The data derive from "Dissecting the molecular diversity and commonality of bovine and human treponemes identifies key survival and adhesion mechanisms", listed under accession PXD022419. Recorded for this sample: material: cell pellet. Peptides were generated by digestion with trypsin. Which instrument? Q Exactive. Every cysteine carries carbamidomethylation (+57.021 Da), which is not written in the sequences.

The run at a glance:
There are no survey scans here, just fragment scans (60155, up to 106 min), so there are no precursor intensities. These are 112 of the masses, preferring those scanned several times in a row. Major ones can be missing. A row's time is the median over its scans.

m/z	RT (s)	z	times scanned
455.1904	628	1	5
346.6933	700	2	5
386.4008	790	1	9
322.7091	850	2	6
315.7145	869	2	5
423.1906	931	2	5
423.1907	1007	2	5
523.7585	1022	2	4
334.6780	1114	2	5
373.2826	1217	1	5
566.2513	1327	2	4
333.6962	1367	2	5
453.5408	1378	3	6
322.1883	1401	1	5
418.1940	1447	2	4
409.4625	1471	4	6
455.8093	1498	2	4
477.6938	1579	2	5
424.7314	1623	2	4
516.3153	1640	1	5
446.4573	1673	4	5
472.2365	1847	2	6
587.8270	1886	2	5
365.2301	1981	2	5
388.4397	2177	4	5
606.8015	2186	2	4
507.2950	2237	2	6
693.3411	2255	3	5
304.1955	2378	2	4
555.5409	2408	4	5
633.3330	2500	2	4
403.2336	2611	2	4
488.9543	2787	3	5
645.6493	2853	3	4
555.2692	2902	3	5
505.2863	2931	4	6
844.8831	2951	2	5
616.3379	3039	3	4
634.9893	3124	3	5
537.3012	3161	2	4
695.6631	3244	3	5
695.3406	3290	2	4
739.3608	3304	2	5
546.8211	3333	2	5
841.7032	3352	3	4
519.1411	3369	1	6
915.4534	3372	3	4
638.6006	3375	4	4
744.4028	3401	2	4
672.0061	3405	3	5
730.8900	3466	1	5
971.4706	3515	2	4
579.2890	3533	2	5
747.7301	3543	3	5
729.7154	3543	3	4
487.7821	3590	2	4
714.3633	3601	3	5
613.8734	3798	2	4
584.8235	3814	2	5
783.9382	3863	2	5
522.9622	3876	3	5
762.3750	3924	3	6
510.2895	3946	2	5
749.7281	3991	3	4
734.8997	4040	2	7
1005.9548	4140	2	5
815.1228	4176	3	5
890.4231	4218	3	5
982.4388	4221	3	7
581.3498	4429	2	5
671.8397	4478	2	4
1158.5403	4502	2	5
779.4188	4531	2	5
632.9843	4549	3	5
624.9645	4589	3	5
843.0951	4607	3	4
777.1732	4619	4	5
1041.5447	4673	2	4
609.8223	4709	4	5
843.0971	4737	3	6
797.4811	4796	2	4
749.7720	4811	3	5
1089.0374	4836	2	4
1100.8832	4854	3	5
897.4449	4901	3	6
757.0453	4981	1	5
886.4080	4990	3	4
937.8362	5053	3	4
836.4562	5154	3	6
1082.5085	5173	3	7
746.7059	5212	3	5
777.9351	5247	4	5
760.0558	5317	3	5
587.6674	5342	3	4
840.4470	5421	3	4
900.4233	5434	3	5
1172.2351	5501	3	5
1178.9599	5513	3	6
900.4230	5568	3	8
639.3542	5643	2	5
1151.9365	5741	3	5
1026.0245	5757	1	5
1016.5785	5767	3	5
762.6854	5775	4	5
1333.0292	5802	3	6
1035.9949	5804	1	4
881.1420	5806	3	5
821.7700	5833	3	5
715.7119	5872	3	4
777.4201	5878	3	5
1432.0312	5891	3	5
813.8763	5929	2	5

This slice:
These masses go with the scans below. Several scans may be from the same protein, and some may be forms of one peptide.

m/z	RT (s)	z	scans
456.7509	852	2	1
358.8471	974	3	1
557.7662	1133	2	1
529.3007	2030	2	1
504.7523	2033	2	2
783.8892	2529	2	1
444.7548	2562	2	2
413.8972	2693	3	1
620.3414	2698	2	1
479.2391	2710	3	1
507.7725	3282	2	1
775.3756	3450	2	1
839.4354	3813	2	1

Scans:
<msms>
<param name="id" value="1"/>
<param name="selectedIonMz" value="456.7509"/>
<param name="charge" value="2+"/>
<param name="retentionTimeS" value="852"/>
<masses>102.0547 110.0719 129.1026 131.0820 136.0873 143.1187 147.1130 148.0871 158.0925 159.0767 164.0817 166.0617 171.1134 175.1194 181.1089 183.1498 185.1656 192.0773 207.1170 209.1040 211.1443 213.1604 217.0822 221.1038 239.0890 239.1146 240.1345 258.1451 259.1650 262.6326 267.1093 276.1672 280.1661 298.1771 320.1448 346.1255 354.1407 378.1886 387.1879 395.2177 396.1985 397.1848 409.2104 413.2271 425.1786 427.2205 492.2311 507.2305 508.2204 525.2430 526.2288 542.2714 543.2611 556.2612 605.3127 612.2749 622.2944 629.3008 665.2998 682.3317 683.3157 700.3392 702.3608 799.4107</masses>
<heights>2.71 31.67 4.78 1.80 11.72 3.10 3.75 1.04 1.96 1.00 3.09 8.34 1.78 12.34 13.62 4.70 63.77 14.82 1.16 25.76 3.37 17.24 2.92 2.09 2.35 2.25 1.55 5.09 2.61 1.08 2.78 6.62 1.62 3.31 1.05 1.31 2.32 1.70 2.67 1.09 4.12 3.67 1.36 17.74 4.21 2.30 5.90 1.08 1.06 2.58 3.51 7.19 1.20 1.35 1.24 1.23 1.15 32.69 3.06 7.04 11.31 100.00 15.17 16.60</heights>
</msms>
Assignments:
m/z 175.1194: y1 +R
m/z 276.1672: y2 +T
m/z 413.2271: y3 +H
m/z 542.2714: y4 +E
m/z 629.3008: y5 +S
m/z 700.3392: y6 +A
m/z 799.4107: y7 +V
m/z 213.1604: b2 +LV
m/z 158.0925: y1-NH3
m/z 395.2177: y3-H2O
m/z 396.1985: y3-NH3
m/z 525.2430: y4-NH3
m/z 262.6326: y4-H2O(2+)
m/z 612.2749: y5-NH3
m/z 682.3317: y6-H2O
m/z 683.3157: y6-NH3
m/z 185.1656: a2
m/z 131.0820: int AS-CO
m/z 143.1187: int VA-CO
m/z 159.0767: int AS
m/z 171.1134: int VA
m/z 217.0822: int SE
m/z 221.1038: int HT-H2O
m/z 239.1146: int HT
m/z 240.1345: int VAS-H2O
m/z 258.1451: int VAS
m/z 267.1093: int EH
m/z 354.1407: int SEH
m/z 387.1879: int VASE
m/z 425.1786: int ASEH
m/z 102.0547: imm(E)
m/z 110.0719: imm(H)
Possible peptides:
1) LVASEHTR | 0.99
Protein: Phospholipid-binding domain protein (FUT82_12620, A0A0B7GWB4, Treponema phagedenis)

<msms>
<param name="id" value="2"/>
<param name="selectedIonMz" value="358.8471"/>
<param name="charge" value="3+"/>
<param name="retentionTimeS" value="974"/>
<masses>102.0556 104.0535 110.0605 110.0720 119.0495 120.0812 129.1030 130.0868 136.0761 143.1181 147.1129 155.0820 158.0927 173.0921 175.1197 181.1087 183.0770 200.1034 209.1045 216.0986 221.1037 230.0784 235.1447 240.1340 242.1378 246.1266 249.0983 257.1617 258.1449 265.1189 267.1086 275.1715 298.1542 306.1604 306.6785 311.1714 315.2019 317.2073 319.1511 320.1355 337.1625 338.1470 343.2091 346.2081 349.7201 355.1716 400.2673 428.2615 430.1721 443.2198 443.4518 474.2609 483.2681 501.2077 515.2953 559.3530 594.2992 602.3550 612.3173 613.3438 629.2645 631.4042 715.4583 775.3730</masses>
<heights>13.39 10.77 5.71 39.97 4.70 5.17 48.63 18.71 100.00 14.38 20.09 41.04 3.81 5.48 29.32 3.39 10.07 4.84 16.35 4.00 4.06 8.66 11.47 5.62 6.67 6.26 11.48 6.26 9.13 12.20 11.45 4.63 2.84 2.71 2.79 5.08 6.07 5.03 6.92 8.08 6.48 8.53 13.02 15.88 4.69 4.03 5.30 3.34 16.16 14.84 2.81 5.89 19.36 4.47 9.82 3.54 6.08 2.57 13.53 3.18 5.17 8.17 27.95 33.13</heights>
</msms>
Assignments:
m/z 147.1129: y1 +K
m/z 275.1715: y2 +Q
m/z 346.2081: y3 +A
m/z 483.2681: y4 +H
m/z 242.1378: y4(2+)
m/z 775.3730: y6 +YE
m/z 129.1030: y1-H2O
m/z 130.0868: y1-NH3
m/z 257.1617: y2-H2O
m/z 258.1449: y2-NH3
m/z 594.2992: y5-H2O
m/z 183.0770: b2-H2O
m/z 102.0556: a1
m/z 173.0921: a2
m/z 181.1087: int HA-CO
m/z 200.1034: int AQ
m/z 209.1045: int HA
m/z 249.0983: int EH-H2O
m/z 267.1086: int EH
m/z 320.1355: int EHA-H2O
m/z 337.1625: int HAQ
m/z 338.1470: int EHA
m/z 430.1721: int YEH
m/z 501.2077: int YEHA
m/z 110.0720: imm(H)
m/z 136.0761: imm(Y)
Possible peptides:
1) EAVYEHAQK | 0.99
Protein: Phospholipid-binding domain protein (FUT82_12620, A0A0B7GWB4, Treponema phagedenis)

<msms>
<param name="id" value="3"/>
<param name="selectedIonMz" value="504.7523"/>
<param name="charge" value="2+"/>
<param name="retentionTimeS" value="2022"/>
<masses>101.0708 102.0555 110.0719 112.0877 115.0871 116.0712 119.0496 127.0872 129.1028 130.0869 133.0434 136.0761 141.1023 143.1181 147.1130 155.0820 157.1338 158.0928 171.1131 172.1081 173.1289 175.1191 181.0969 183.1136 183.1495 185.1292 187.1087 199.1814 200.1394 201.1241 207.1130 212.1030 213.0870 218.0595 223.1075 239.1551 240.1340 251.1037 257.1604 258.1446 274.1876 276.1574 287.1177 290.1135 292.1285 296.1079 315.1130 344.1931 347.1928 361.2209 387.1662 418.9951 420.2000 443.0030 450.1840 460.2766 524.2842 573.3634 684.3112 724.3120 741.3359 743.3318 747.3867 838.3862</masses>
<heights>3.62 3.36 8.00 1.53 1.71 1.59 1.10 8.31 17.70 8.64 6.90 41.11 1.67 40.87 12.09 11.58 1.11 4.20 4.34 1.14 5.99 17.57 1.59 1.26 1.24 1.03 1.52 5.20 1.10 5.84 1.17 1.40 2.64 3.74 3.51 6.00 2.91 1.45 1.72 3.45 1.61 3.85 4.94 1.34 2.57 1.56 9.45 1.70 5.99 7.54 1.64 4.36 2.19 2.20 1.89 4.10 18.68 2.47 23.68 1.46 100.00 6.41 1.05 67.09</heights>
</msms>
Assignments:
m/z 175.1191: y1 +R
m/z 274.1876: y2 +V
m/z 361.2209: y3 +S
m/z 524.2842: y4 +Y
m/z 684.3112: y5 +C
m/z 741.3359: y6 +G
m/z 838.3862: y7 +P
m/z 171.1131: b2 +GI
m/z 158.0928: y1-NH3
m/z 257.1604: y2-NH3
m/z 344.1931: y3-NH3
m/z 724.3120: y6-NH3
m/z 143.1181: a2
m/z 127.0872: int PG-CO
m/z 155.0820: int PG
m/z 187.1087: int SV
m/z 218.0595: int GC
m/z 223.1075: int YS-CO
m/z 251.1037: int YS
m/z 315.1130: int PGC
m/z 112.0877: imm(R-NH3)
m/z 133.0434: imm(C(cam))
m/z 136.0761: imm(Y)
Possible peptides:
1) GIPGCYSVR | 0.99
Protein: Phospholipid-binding domain protein (FUT82_12620, A0A0B7GWB4, Treponema phagedenis)

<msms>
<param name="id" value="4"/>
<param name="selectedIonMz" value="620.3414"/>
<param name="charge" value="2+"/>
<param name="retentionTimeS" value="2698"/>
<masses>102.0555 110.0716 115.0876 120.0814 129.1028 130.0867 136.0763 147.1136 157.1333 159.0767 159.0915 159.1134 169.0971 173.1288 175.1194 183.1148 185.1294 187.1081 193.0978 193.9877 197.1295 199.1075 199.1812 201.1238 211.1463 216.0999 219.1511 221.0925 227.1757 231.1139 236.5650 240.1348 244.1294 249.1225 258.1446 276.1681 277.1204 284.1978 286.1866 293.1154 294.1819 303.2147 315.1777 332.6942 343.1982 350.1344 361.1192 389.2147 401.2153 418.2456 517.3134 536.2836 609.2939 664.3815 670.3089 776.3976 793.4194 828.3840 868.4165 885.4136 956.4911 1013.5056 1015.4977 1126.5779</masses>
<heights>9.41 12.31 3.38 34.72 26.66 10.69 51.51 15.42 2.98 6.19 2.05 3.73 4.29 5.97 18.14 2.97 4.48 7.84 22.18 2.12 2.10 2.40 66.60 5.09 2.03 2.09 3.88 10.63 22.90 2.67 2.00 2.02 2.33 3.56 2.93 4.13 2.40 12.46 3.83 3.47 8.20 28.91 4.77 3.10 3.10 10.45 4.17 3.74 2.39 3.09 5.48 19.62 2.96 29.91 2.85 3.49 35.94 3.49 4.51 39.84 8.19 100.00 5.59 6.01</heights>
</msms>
Assignments:
m/z 147.1136: y1 +K
m/z 303.2147: y2 +R
m/z 418.2456: y3 +D
m/z 517.3134: y4 +V
m/z 664.3815: y5 +F
m/z 332.6942: y5(2+)
m/z 793.4194: y6 +E
m/z 956.4911: y7 +Y
m/z 1013.5056: y8 +G
m/z 1126.5779: y9 +L
m/z 227.1757: b2 +LL
m/z 284.1978: b3 +G
m/z 129.1028: y1-H2O
m/z 130.0867: y1-NH3
m/z 286.1866: y2-NH3
m/z 401.2153: y3-NH3
m/z 776.3976: y6-NH3
m/z 199.1812: a2
m/z 193.0978: int GY-CO
m/z 221.0925: int GY
m/z 249.1225: int EF-CO
m/z 277.1204: int EF
m/z 293.1154: int YE
m/z 350.1344: int GYE
m/z 102.0555: imm(E)
m/z 120.0814: imm(F)
m/z 136.0763: imm(Y)
Possible peptides:
1) LLGYEFVDRK | 0.99
Protein: Phospholipid-binding domain protein (FUT82_12620, A0A0B7GWB4, Treponema phagedenis)

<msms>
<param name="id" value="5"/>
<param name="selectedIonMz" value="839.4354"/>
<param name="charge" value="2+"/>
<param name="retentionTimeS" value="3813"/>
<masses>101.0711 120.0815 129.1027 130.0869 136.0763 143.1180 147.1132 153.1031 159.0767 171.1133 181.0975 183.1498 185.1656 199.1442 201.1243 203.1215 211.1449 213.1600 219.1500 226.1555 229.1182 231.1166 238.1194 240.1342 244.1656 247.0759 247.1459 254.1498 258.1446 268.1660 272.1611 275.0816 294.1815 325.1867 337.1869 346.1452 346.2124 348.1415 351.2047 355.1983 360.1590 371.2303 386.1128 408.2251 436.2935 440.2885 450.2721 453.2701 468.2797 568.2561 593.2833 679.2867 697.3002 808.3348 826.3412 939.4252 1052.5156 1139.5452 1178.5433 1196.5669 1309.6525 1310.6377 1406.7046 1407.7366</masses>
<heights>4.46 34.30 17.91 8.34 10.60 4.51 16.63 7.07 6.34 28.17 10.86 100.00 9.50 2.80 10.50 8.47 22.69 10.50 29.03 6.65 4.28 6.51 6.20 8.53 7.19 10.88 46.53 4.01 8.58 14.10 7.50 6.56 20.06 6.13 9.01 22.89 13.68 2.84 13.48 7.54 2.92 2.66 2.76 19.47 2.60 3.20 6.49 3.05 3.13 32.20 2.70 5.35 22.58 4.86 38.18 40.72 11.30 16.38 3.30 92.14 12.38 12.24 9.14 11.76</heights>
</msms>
Assignments:
m/z 147.1132: y1 +K
m/z 294.1815: y2 +F
m/z 351.2047: y3 +G
m/z 408.2251: y4 +G
m/z 568.2561: y5 +C
m/z 697.3002: y6 +E
m/z 826.3412: y7 +E
m/z 939.4252: y8 +I
m/z 1052.5156: y9 +L
m/z 1139.5452: y10 +S
m/z 1196.5669: y11 +G
m/z 1309.6525: y12 +I
m/z 1406.7046: y13 +P
m/z 171.1133: b2 +IG
m/z 272.1611: b3 +T
m/z 129.1027: y1-H2O
m/z 130.0869: y1-NH3
m/z 679.2867: y6-H2O
m/z 808.3348: y7-H2O
m/z 1178.5433: y11-H2O
m/z 153.1031: b2-H2O
m/z 254.1498: b3-H2O
m/z 143.1180: a2
m/z 244.1656: a3
m/z 159.0767: int GT
m/z 183.1498: int PI-CO
m/z 201.1243: int SL
m/z 211.1449: int PI
m/z 240.1342: int IGS-H2O
m/z 258.1446: int IGS
m/z 268.1660: int PIG
m/z 275.0816: int CGG
m/z 355.1983: int PIGS
m/z 371.2303: int IGSL
m/z 468.2797: int PIGSL
m/z 120.0815: imm(F)
Possible peptides:
1) IGTPIGSLIEECGGFK | 0.99
Protein: Nitrogen fixation protein (FUT82_15470, A0A0B7GZ60, Treponema phagedenis)

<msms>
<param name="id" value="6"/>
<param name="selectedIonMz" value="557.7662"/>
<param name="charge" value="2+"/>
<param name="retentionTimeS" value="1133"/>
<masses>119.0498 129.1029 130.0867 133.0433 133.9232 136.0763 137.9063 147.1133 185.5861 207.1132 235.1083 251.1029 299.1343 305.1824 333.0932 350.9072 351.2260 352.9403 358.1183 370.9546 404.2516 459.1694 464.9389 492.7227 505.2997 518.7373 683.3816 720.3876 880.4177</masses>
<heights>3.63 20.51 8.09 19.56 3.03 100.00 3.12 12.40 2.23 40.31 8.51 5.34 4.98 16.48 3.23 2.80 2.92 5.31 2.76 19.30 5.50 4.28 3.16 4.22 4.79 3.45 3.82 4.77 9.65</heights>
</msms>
Assignments:
m/z 147.1133: y1 +K
m/z 305.1824: y3 +SA
m/z 404.2516: y4 +V
m/z 505.2997: y5 +T
m/z 720.3876: y7 +SQ
m/z 880.4177: y8 +C
m/z 235.1083: b2 +YA
m/z 129.1029: y1-H2O
m/z 130.0867: y1-NH3
m/z 207.1132: a2
m/z 133.0433: imm(C(cam))
m/z 136.0763: imm(Y)
Possible peptides:
1) YACSQTVSAK | 0.99
Protein: Phospholipid-binding domain protein (FUT82_12620, A0A0B7GWB4, Treponema phagedenis)

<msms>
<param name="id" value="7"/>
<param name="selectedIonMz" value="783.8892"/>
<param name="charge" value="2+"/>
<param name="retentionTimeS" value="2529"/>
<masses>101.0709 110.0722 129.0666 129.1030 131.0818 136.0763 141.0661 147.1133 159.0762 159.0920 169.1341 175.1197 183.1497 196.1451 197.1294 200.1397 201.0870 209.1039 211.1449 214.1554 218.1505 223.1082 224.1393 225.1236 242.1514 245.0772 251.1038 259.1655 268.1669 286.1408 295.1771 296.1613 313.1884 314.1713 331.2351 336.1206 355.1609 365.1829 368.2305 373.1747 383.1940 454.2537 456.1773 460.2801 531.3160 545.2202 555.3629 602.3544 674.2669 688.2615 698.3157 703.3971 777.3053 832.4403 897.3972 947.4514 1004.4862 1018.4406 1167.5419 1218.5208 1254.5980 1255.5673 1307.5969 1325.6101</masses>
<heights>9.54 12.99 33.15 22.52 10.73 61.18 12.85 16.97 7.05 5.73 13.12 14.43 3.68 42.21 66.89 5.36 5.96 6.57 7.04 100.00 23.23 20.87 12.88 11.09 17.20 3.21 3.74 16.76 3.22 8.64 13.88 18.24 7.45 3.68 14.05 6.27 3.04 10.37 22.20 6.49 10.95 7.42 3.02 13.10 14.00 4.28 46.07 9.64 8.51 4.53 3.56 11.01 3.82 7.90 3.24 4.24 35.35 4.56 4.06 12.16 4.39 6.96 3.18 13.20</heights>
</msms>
Assignments:
m/z 147.1133: y1 +K
m/z 218.1505: y2 +A
m/z 331.2351: y3 +L
m/z 460.2801: y4 +E
m/z 531.3160: y5 +A
m/z 602.3544: y6 +A
m/z 703.3971: y7 +T
m/z 832.4403: y8 +E
m/z 947.4514: y9 +D
m/z 1004.4862: y10 +G
m/z 1167.5419: y11 +Y
m/z 1254.5980: y12 +S
m/z 1325.6101: y13 +A
m/z 242.1514: b2 +QI
m/z 313.1884: b3 +A
m/z 129.1030: y1-H2O
m/z 200.1397: y2-H2O
m/z 1307.5969: y13-H2O
m/z 224.1393: b2-H2O
m/z 225.1236: b2-NH3
m/z 295.1771: b3-H2O
m/z 296.1613: b3-NH3
m/z 383.1940: b4-NH3
m/z 1018.4406: b10-H2O
m/z 1218.5208: b12-H2O
m/z 101.0709: a1
m/z 214.1554: a2
m/z 131.0818: int AS-CO
m/z 141.0661: int AS-H2O
m/z 159.0762: int AS
m/z 201.0870: int AE
m/z 223.1082: int SY-CO
m/z 245.0772: int DE
m/z 251.1038: int SY
m/z 314.1713: int AEL
m/z 336.1206: int YGD
m/z 373.1747: int ETAA
m/z 136.0763: imm(Y)
Possible peptides:
1) QIASYGDETAAELAK | 0.99
Protein: Phospholipid-binding domain protein (FUT82_12620, A0A0B7GWB4, Treponema phagedenis)

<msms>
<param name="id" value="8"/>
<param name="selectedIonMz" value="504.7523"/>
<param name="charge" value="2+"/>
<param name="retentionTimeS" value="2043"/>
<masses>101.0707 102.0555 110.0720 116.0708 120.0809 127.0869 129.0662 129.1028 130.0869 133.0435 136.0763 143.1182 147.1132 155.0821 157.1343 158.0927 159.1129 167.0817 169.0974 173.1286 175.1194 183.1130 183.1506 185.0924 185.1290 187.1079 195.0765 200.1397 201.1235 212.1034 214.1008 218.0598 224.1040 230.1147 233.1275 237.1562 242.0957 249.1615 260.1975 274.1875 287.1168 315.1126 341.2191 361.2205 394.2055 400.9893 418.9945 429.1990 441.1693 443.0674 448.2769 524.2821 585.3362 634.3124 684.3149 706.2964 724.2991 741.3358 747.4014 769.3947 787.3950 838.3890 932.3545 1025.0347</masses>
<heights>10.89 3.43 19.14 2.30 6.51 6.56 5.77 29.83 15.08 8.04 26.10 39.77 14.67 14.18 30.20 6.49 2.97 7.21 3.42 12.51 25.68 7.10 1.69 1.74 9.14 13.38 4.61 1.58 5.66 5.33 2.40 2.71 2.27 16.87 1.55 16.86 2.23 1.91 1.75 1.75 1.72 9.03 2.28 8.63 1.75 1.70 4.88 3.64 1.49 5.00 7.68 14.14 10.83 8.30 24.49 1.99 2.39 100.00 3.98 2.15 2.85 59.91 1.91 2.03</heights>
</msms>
The same precursor as scan 3 and at about the same time. Shared peaks include scan 3's y1, y2, y3, y4, y5, y6 and y7.
Assignments:
m/z 175.1194: y1 +R
m/z 274.1875: y2 +V
m/z 361.2205: y3 +S
m/z 524.2821: y4 +Y
m/z 684.3149: y5 +C
m/z 741.3358: y6 +G
m/z 838.3890: y7 +P
m/z 158.0927: y1-NH3
m/z 143.1182: a2
m/z 127.0869: int PG-CO
m/z 155.0821: int PG
m/z 159.1129: int SV-CO
m/z 169.0974: int SV-H2O
m/z 187.1079: int SV
m/z 218.0598: int GC
m/z 315.1126: int PGC
m/z 133.0435: imm(C(cam))
m/z 136.0763: imm(Y)
Possible peptides:
1) GIPGCYSVR | 0.99
Protein: Phospholipid-binding domain protein (FUT82_12620, A0A0B7GWB4, Treponema phagedenis)

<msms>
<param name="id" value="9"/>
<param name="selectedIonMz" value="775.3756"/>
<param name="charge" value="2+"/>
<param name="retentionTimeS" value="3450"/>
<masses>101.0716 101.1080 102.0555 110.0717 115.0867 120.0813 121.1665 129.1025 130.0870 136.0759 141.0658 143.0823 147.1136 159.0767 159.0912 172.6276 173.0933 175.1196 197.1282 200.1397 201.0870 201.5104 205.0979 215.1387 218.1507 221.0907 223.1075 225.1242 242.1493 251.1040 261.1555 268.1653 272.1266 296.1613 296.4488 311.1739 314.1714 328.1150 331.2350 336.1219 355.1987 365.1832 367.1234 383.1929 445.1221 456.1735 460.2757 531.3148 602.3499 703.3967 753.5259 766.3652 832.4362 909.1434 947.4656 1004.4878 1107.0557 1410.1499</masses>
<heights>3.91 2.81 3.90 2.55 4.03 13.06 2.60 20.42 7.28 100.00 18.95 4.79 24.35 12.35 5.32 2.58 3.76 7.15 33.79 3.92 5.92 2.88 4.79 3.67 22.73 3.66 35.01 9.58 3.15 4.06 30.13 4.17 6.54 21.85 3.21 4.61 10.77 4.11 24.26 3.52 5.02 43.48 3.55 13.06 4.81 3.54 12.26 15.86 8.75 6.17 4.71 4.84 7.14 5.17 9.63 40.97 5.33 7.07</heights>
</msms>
Against scan 7, this peptide measures about 17.03 Da lighter. Recurring here: that scan's y3, y4, y5, y6, y7, y8, y9 and y10. Moved by the same mass: that scan's b2 to 225.1242, b3 to 296.1613.
Assignments:
m/z 147.1136: y1 +K
m/z 218.1507: y2 +A
m/z 331.2350: y3 +L
m/z 460.2757: y4 +E
m/z 531.3148: y5 +A
m/z 602.3499: y6 +A
m/z 703.3967: y7 +T
m/z 832.4362: y8 +E
m/z 947.4656: y9 +D
m/z 1004.4878: y10 +G
m/z 225.1242: b2 +(pyro)-QI
m/z 296.1613: b3 +A
m/z 383.1929: b4 +S
m/z 129.1025: y1-H2O
m/z 130.0870: y1-NH3
m/z 200.1397: y2-H2O
m/z 365.1832: b4-H2O
m/z 197.1282: a2
m/z 268.1653: a3
m/z 355.1987: a4
m/z 766.3652: precursor-H2O(2+)
m/z 115.0867: int AA-CO
m/z 141.0658: int AS-H2O
m/z 143.0823: int AA
m/z 159.0767: int AS
m/z 173.0933: int TA
m/z 201.0870: int AE
m/z 221.0907: int YG
m/z 223.1075: int SY-CO
m/z 251.1040: int SY
m/z 272.1266: int AAE
m/z 314.1714: int AEL
m/z 336.1219: int YGD
m/z 101.0716: imm(Q)
m/z 101.1080: imm(K)
m/z 102.0555: imm(E)
m/z 136.0759: imm(Y)
Possible peptides:
1) (pyro)-QIASYGDETAAELAK | 0.99
Protein: Phospholipid-binding domain protein (FUT82_12620, A0A0B7GWB4, Treponema phagedenis)

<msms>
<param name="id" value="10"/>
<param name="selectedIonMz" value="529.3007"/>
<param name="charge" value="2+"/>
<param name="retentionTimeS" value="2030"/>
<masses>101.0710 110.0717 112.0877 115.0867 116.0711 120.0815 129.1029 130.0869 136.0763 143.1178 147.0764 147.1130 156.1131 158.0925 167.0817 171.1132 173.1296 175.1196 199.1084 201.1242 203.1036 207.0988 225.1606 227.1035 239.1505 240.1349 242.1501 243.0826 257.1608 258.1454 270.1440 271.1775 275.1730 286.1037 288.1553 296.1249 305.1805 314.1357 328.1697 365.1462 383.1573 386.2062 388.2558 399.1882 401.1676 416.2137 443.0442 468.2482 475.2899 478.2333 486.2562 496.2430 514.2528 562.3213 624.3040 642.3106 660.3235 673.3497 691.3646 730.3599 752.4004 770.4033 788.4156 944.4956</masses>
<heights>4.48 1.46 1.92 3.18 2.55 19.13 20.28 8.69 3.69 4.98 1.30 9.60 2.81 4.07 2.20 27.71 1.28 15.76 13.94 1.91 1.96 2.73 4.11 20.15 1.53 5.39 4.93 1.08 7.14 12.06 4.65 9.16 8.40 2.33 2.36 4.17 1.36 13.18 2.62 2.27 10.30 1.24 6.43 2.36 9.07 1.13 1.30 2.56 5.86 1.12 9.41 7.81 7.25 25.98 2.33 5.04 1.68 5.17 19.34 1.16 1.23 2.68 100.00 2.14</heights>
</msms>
Assignments:
m/z 147.1130: y1 +K
m/z 275.1730: y2 +Q
m/z 388.2558: y3 +L
m/z 475.2899: y4 +S
m/z 562.3213: y5 +S
m/z 691.3646: y6 +E
m/z 788.4156: y7 +P
m/z 171.1132: b2 +LG
m/z 129.1029: y1-H2O
m/z 130.0869: y1-NH3
m/z 257.1608: y2-H2O
m/z 258.1454: y2-NH3
m/z 673.3497: y6-H2O
m/z 770.4033: y7-H2O
m/z 143.1178: a2
m/z 173.1296: int SL-CO
m/z 199.1084: int PE-CO
m/z 201.1242: int SL
m/z 227.1035: int PE
m/z 242.1501: int LQ
m/z 270.1440: int SSL-H2O
m/z 288.1553: int SSL
m/z 296.1249: int PES-H2O
m/z 314.1357: int PES
m/z 401.1676: int PESS
m/z 416.2137: int SSLQ
m/z 514.2528: int PESSL
m/z 642.3106: int PESSLQ
m/z 101.0710: imm(Q)
Possible peptides:
1) LGVPESSLQK | 0.99
Protein: Phospholipid-binding domain protein (FUT82_12620, A0A0B7GWB4, Treponema phagedenis)

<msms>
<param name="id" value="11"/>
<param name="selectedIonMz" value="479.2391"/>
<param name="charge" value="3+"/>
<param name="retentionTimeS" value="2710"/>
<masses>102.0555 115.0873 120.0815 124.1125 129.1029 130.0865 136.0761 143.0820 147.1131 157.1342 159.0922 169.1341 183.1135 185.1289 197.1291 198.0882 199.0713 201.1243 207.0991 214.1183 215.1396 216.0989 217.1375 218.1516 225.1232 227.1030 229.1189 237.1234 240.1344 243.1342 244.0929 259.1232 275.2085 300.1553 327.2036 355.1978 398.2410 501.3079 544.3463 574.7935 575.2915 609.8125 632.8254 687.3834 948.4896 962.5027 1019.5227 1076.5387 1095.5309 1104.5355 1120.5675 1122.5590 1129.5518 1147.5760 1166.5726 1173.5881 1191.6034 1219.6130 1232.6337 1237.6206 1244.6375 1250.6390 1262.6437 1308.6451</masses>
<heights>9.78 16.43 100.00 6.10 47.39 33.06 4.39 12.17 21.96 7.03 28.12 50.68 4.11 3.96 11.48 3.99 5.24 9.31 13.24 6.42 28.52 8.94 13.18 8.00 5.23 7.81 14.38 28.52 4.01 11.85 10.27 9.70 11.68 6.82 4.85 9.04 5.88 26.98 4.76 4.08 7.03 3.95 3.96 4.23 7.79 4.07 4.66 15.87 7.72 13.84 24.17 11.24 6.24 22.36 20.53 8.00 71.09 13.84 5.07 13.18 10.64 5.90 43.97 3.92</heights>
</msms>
Assignments:
m/z 147.1131: y1 +K
m/z 275.2085: y2 +K
m/z 501.3079: y4 +PE
m/z 687.3834: y5 +W
m/z 948.4896: y7 +FN
m/z 129.1029: y1-H2O
m/z 130.0865: y1-NH3
m/z 217.1375: a2
m/z 355.1978: int PEK
m/z 102.0555: imm(E)
m/z 120.0815: imm(F)
m/z 159.0922: imm(W)
Possible peptides:
1) LMNEFNWPEKK | 0.98
Protein: Phospholipid-binding domain protein (FUT82_12620, A0A0B7GWB4, Treponema phagedenis)

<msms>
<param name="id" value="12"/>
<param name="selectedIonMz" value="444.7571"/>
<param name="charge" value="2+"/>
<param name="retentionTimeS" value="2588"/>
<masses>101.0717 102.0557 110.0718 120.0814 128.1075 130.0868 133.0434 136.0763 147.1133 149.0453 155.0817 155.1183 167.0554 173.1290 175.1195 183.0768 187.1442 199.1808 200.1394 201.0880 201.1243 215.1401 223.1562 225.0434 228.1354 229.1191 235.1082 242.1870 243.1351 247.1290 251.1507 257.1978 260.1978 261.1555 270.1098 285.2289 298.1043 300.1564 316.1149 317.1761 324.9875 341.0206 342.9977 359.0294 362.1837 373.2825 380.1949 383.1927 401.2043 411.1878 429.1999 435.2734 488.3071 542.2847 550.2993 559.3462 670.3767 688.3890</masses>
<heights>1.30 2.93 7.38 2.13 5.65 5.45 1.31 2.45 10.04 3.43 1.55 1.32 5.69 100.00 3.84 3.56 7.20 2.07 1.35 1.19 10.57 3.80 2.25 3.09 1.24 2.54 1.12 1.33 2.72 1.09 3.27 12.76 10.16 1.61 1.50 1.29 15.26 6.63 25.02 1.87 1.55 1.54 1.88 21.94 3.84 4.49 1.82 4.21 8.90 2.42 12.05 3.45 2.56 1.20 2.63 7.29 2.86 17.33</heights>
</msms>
Assignments:
m/z 147.1133: y1 +K
m/z 260.1978: y2 +I
m/z 373.2825: y3 +L
m/z 488.3071: y4 +D
m/z 559.3462: y5 +A
m/z 688.3890: y6 +E
m/z 201.1243: b2 +SL
m/z 401.2043: b4 +EA
m/z 130.0868: y1-NH3
m/z 242.1870: y2-H2O
m/z 670.3767: y6-H2O
m/z 383.1927: b4-H2O
m/z 173.1290: a2
m/z 183.0768: int EA-H2O
m/z 201.0880: int EA
m/z 215.1401: int LE-CO
m/z 229.1191: int DL
m/z 243.1351: int LE
m/z 298.1043: int EAD-H2O
m/z 300.1564: int ADL
m/z 316.1149: int EAD
m/z 429.1999: int LEAD
m/z 102.0557: imm(E)
Possible peptides:
1) SLEADLIK | 0.99
Protein: Phospholipid-binding domain protein (FUT82_12620, A0A0B7GWB4, Treponema phagedenis)

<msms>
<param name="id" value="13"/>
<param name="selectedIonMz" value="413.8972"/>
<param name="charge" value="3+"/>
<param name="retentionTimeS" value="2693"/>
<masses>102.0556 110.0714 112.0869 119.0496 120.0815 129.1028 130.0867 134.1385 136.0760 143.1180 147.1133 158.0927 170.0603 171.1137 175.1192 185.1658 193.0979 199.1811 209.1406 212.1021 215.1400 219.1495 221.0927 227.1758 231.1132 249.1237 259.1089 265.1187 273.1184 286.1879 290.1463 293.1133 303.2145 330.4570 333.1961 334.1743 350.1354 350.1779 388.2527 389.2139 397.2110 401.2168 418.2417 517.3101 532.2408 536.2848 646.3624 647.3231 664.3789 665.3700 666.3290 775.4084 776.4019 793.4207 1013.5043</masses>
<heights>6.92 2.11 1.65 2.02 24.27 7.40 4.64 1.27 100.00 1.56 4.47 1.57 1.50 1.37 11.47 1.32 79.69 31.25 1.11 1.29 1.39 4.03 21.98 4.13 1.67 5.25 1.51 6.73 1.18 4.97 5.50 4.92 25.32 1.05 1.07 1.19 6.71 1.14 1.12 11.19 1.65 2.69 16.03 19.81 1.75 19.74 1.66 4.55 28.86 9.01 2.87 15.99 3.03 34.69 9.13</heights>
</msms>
Same neutral mass as scan 4, in a different charge state and at about the same time. Recurring here: scan 4's b2, y1, y2, y3, y4, y5, y6 and y8.
Assignments:
m/z 147.1133: y1 +K
m/z 303.2145: y2 +R
m/z 418.2417: y3 +D
m/z 517.3101: y4 +V
m/z 664.3789: y5 +F
m/z 793.4207: y6 +E
m/z 397.2110: y6(2+)
m/z 1013.5043: y8 +GY
m/z 227.1758: b2 +LL
m/z 129.1028: y1-H2O
m/z 130.0867: y1-NH3
m/z 286.1879: y2-NH3
m/z 401.2168: y3-NH3
m/z 646.3624: y5-H2O
m/z 775.4084: y6-H2O
m/z 776.4019: y6-NH3
m/z 199.1811: a2
m/z 143.1180: int LG-CO
m/z 171.1137: int LG
m/z 193.0979: int GY-CO
m/z 221.0927: int GY
m/z 265.1187: int YE-CO
m/z 293.1133: int YE
m/z 334.1743: int LGY
m/z 350.1354: int GYE
m/z 102.0556: imm(E)
m/z 112.0869: imm(R-NH3)
m/z 120.0815: imm(F)
m/z 136.0760: imm(Y)
Possible peptides:
1) LLGYEFVDRK | 0.99
Protein: Phospholipid-binding domain protein (FUT82_12620, A0A0B7GWB4, Treponema phagedenis)

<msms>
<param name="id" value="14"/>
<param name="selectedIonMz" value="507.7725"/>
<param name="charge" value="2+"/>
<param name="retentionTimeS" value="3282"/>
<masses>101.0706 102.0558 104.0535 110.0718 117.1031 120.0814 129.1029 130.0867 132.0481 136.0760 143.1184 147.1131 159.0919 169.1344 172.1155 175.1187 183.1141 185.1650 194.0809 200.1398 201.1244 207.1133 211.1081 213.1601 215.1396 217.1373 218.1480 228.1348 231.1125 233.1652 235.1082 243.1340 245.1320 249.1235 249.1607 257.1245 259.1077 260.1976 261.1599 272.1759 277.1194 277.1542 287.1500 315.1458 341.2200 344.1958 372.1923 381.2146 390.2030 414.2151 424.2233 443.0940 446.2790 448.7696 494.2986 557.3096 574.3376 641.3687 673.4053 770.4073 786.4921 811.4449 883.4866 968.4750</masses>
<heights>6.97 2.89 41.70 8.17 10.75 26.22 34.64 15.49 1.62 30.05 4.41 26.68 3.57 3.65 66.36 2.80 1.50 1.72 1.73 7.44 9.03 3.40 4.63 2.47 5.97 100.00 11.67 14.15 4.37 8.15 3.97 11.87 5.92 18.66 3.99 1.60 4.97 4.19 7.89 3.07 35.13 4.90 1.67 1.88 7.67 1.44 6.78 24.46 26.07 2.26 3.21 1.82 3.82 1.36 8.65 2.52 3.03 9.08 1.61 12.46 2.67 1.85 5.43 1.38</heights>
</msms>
Assignments:
m/z 147.1131: y1 +K
m/z 218.1480: y2 +A
m/z 381.2146: y3 +Y
m/z 494.2986: y4 +L
m/z 641.3687: y5 +F
m/z 770.4073: y6 +E
m/z 883.4866: y7 +I
m/z 245.1320: b2 +MI
m/z 129.1029: y1-H2O
m/z 130.0867: y1-NH3
m/z 200.1398: y2-H2O
m/z 201.1244: y2-NH3
m/z 217.1373: a2
m/z 207.1133: int YA-CO
m/z 215.1396: int IE-CO
m/z 233.1652: int FL-CO
m/z 235.1082: int YA
m/z 243.1340: int IE
m/z 249.1235: int EF-CO
m/z 249.1607: int LY-CO
m/z 259.1077: int EF-H2O
m/z 261.1599: int FL
m/z 277.1194: int EF
m/z 277.1542: int LY
m/z 372.1923: int IEF-H2O
m/z 390.2030: int IEF
m/z 424.2233: int FLY
m/z 102.0558: imm(E)
m/z 104.0535: imm(M)
m/z 120.0814: imm(F)
m/z 136.0760: imm(Y)
Possible peptides:
1) MIEFLYAK | 0.99
Protein: Nitrogen fixation protein (FUT82_15470, A0A0B7GZ60, Treponema phagedenis)
Probably mixed in: VQLVQWIK/2 at m/z 507.31, with b2 228.1348, y2 260.1976, b3 341.2200, y3 446.2790, y4 574.3376, y5 673.4053, y6 786.4921

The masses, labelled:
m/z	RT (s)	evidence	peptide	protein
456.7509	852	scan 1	LVASEHTR	Phospholipid-binding domain protein (A0A0B7GWB4)
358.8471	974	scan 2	EAVYEHAQK	Phospholipid-binding domain protein (A0A0B7GWB4)
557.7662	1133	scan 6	YACSQTVSAK	Phospholipid-binding domain protein (A0A0B7GWB4)
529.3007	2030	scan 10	LGVPESSLQK	Phospholipid-binding domain protein (A0A0B7GWB4)
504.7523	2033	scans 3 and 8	GIPGCYSVR	Phospholipid-binding domain protein (A0A0B7GWB4)
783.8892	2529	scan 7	QIASYGDETAAELAK	Phospholipid-binding domain protein (A0A0B7GWB4)
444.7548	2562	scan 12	SLEADLIK	Phospholipid-binding domain protein (A0A0B7GWB4)
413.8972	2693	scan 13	LLGYEFVDRK	Phospholipid-binding domain protein (A0A0B7GWB4)
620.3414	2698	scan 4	LLGYEFVDRK	Phospholipid-binding domain protein (A0A0B7GWB4)
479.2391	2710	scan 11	LMNEFNWPEKK	Phospholipid-binding domain protein (A0A0B7GWB4)
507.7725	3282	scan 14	MIEFLYAK	Nitrogen fixation protein (A0A0B7GZ60)
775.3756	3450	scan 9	(pyro)-QIASYGDETAAELAK	Phospholipid-binding domain protein (A0A0B7GWB4)
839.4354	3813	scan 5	IGTPIGSLIEECGGFK	Nitrogen fixation protein (A0A0B7GZ60)

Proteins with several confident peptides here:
- Scans 1, 2, 3, 4, 6, 7, 8, 9, 10, 11, 12 and 13: 9 peptides of Phospholipid-binding domain protein (FUT82_12620, A0A0B7GWB4, Treponema phagedenis). These scans cover residues 9-51, 76-84, 100-116, 120-130 and 180-189 of its 273 residues.
- Scans 5 and 14: 2 peptides of Nitrogen fixation protein (FUT82_15470, A0A0B7GZ60, Treponema phagedenis). These scans cover residues 1-8 and 292-307 of its 427 residues.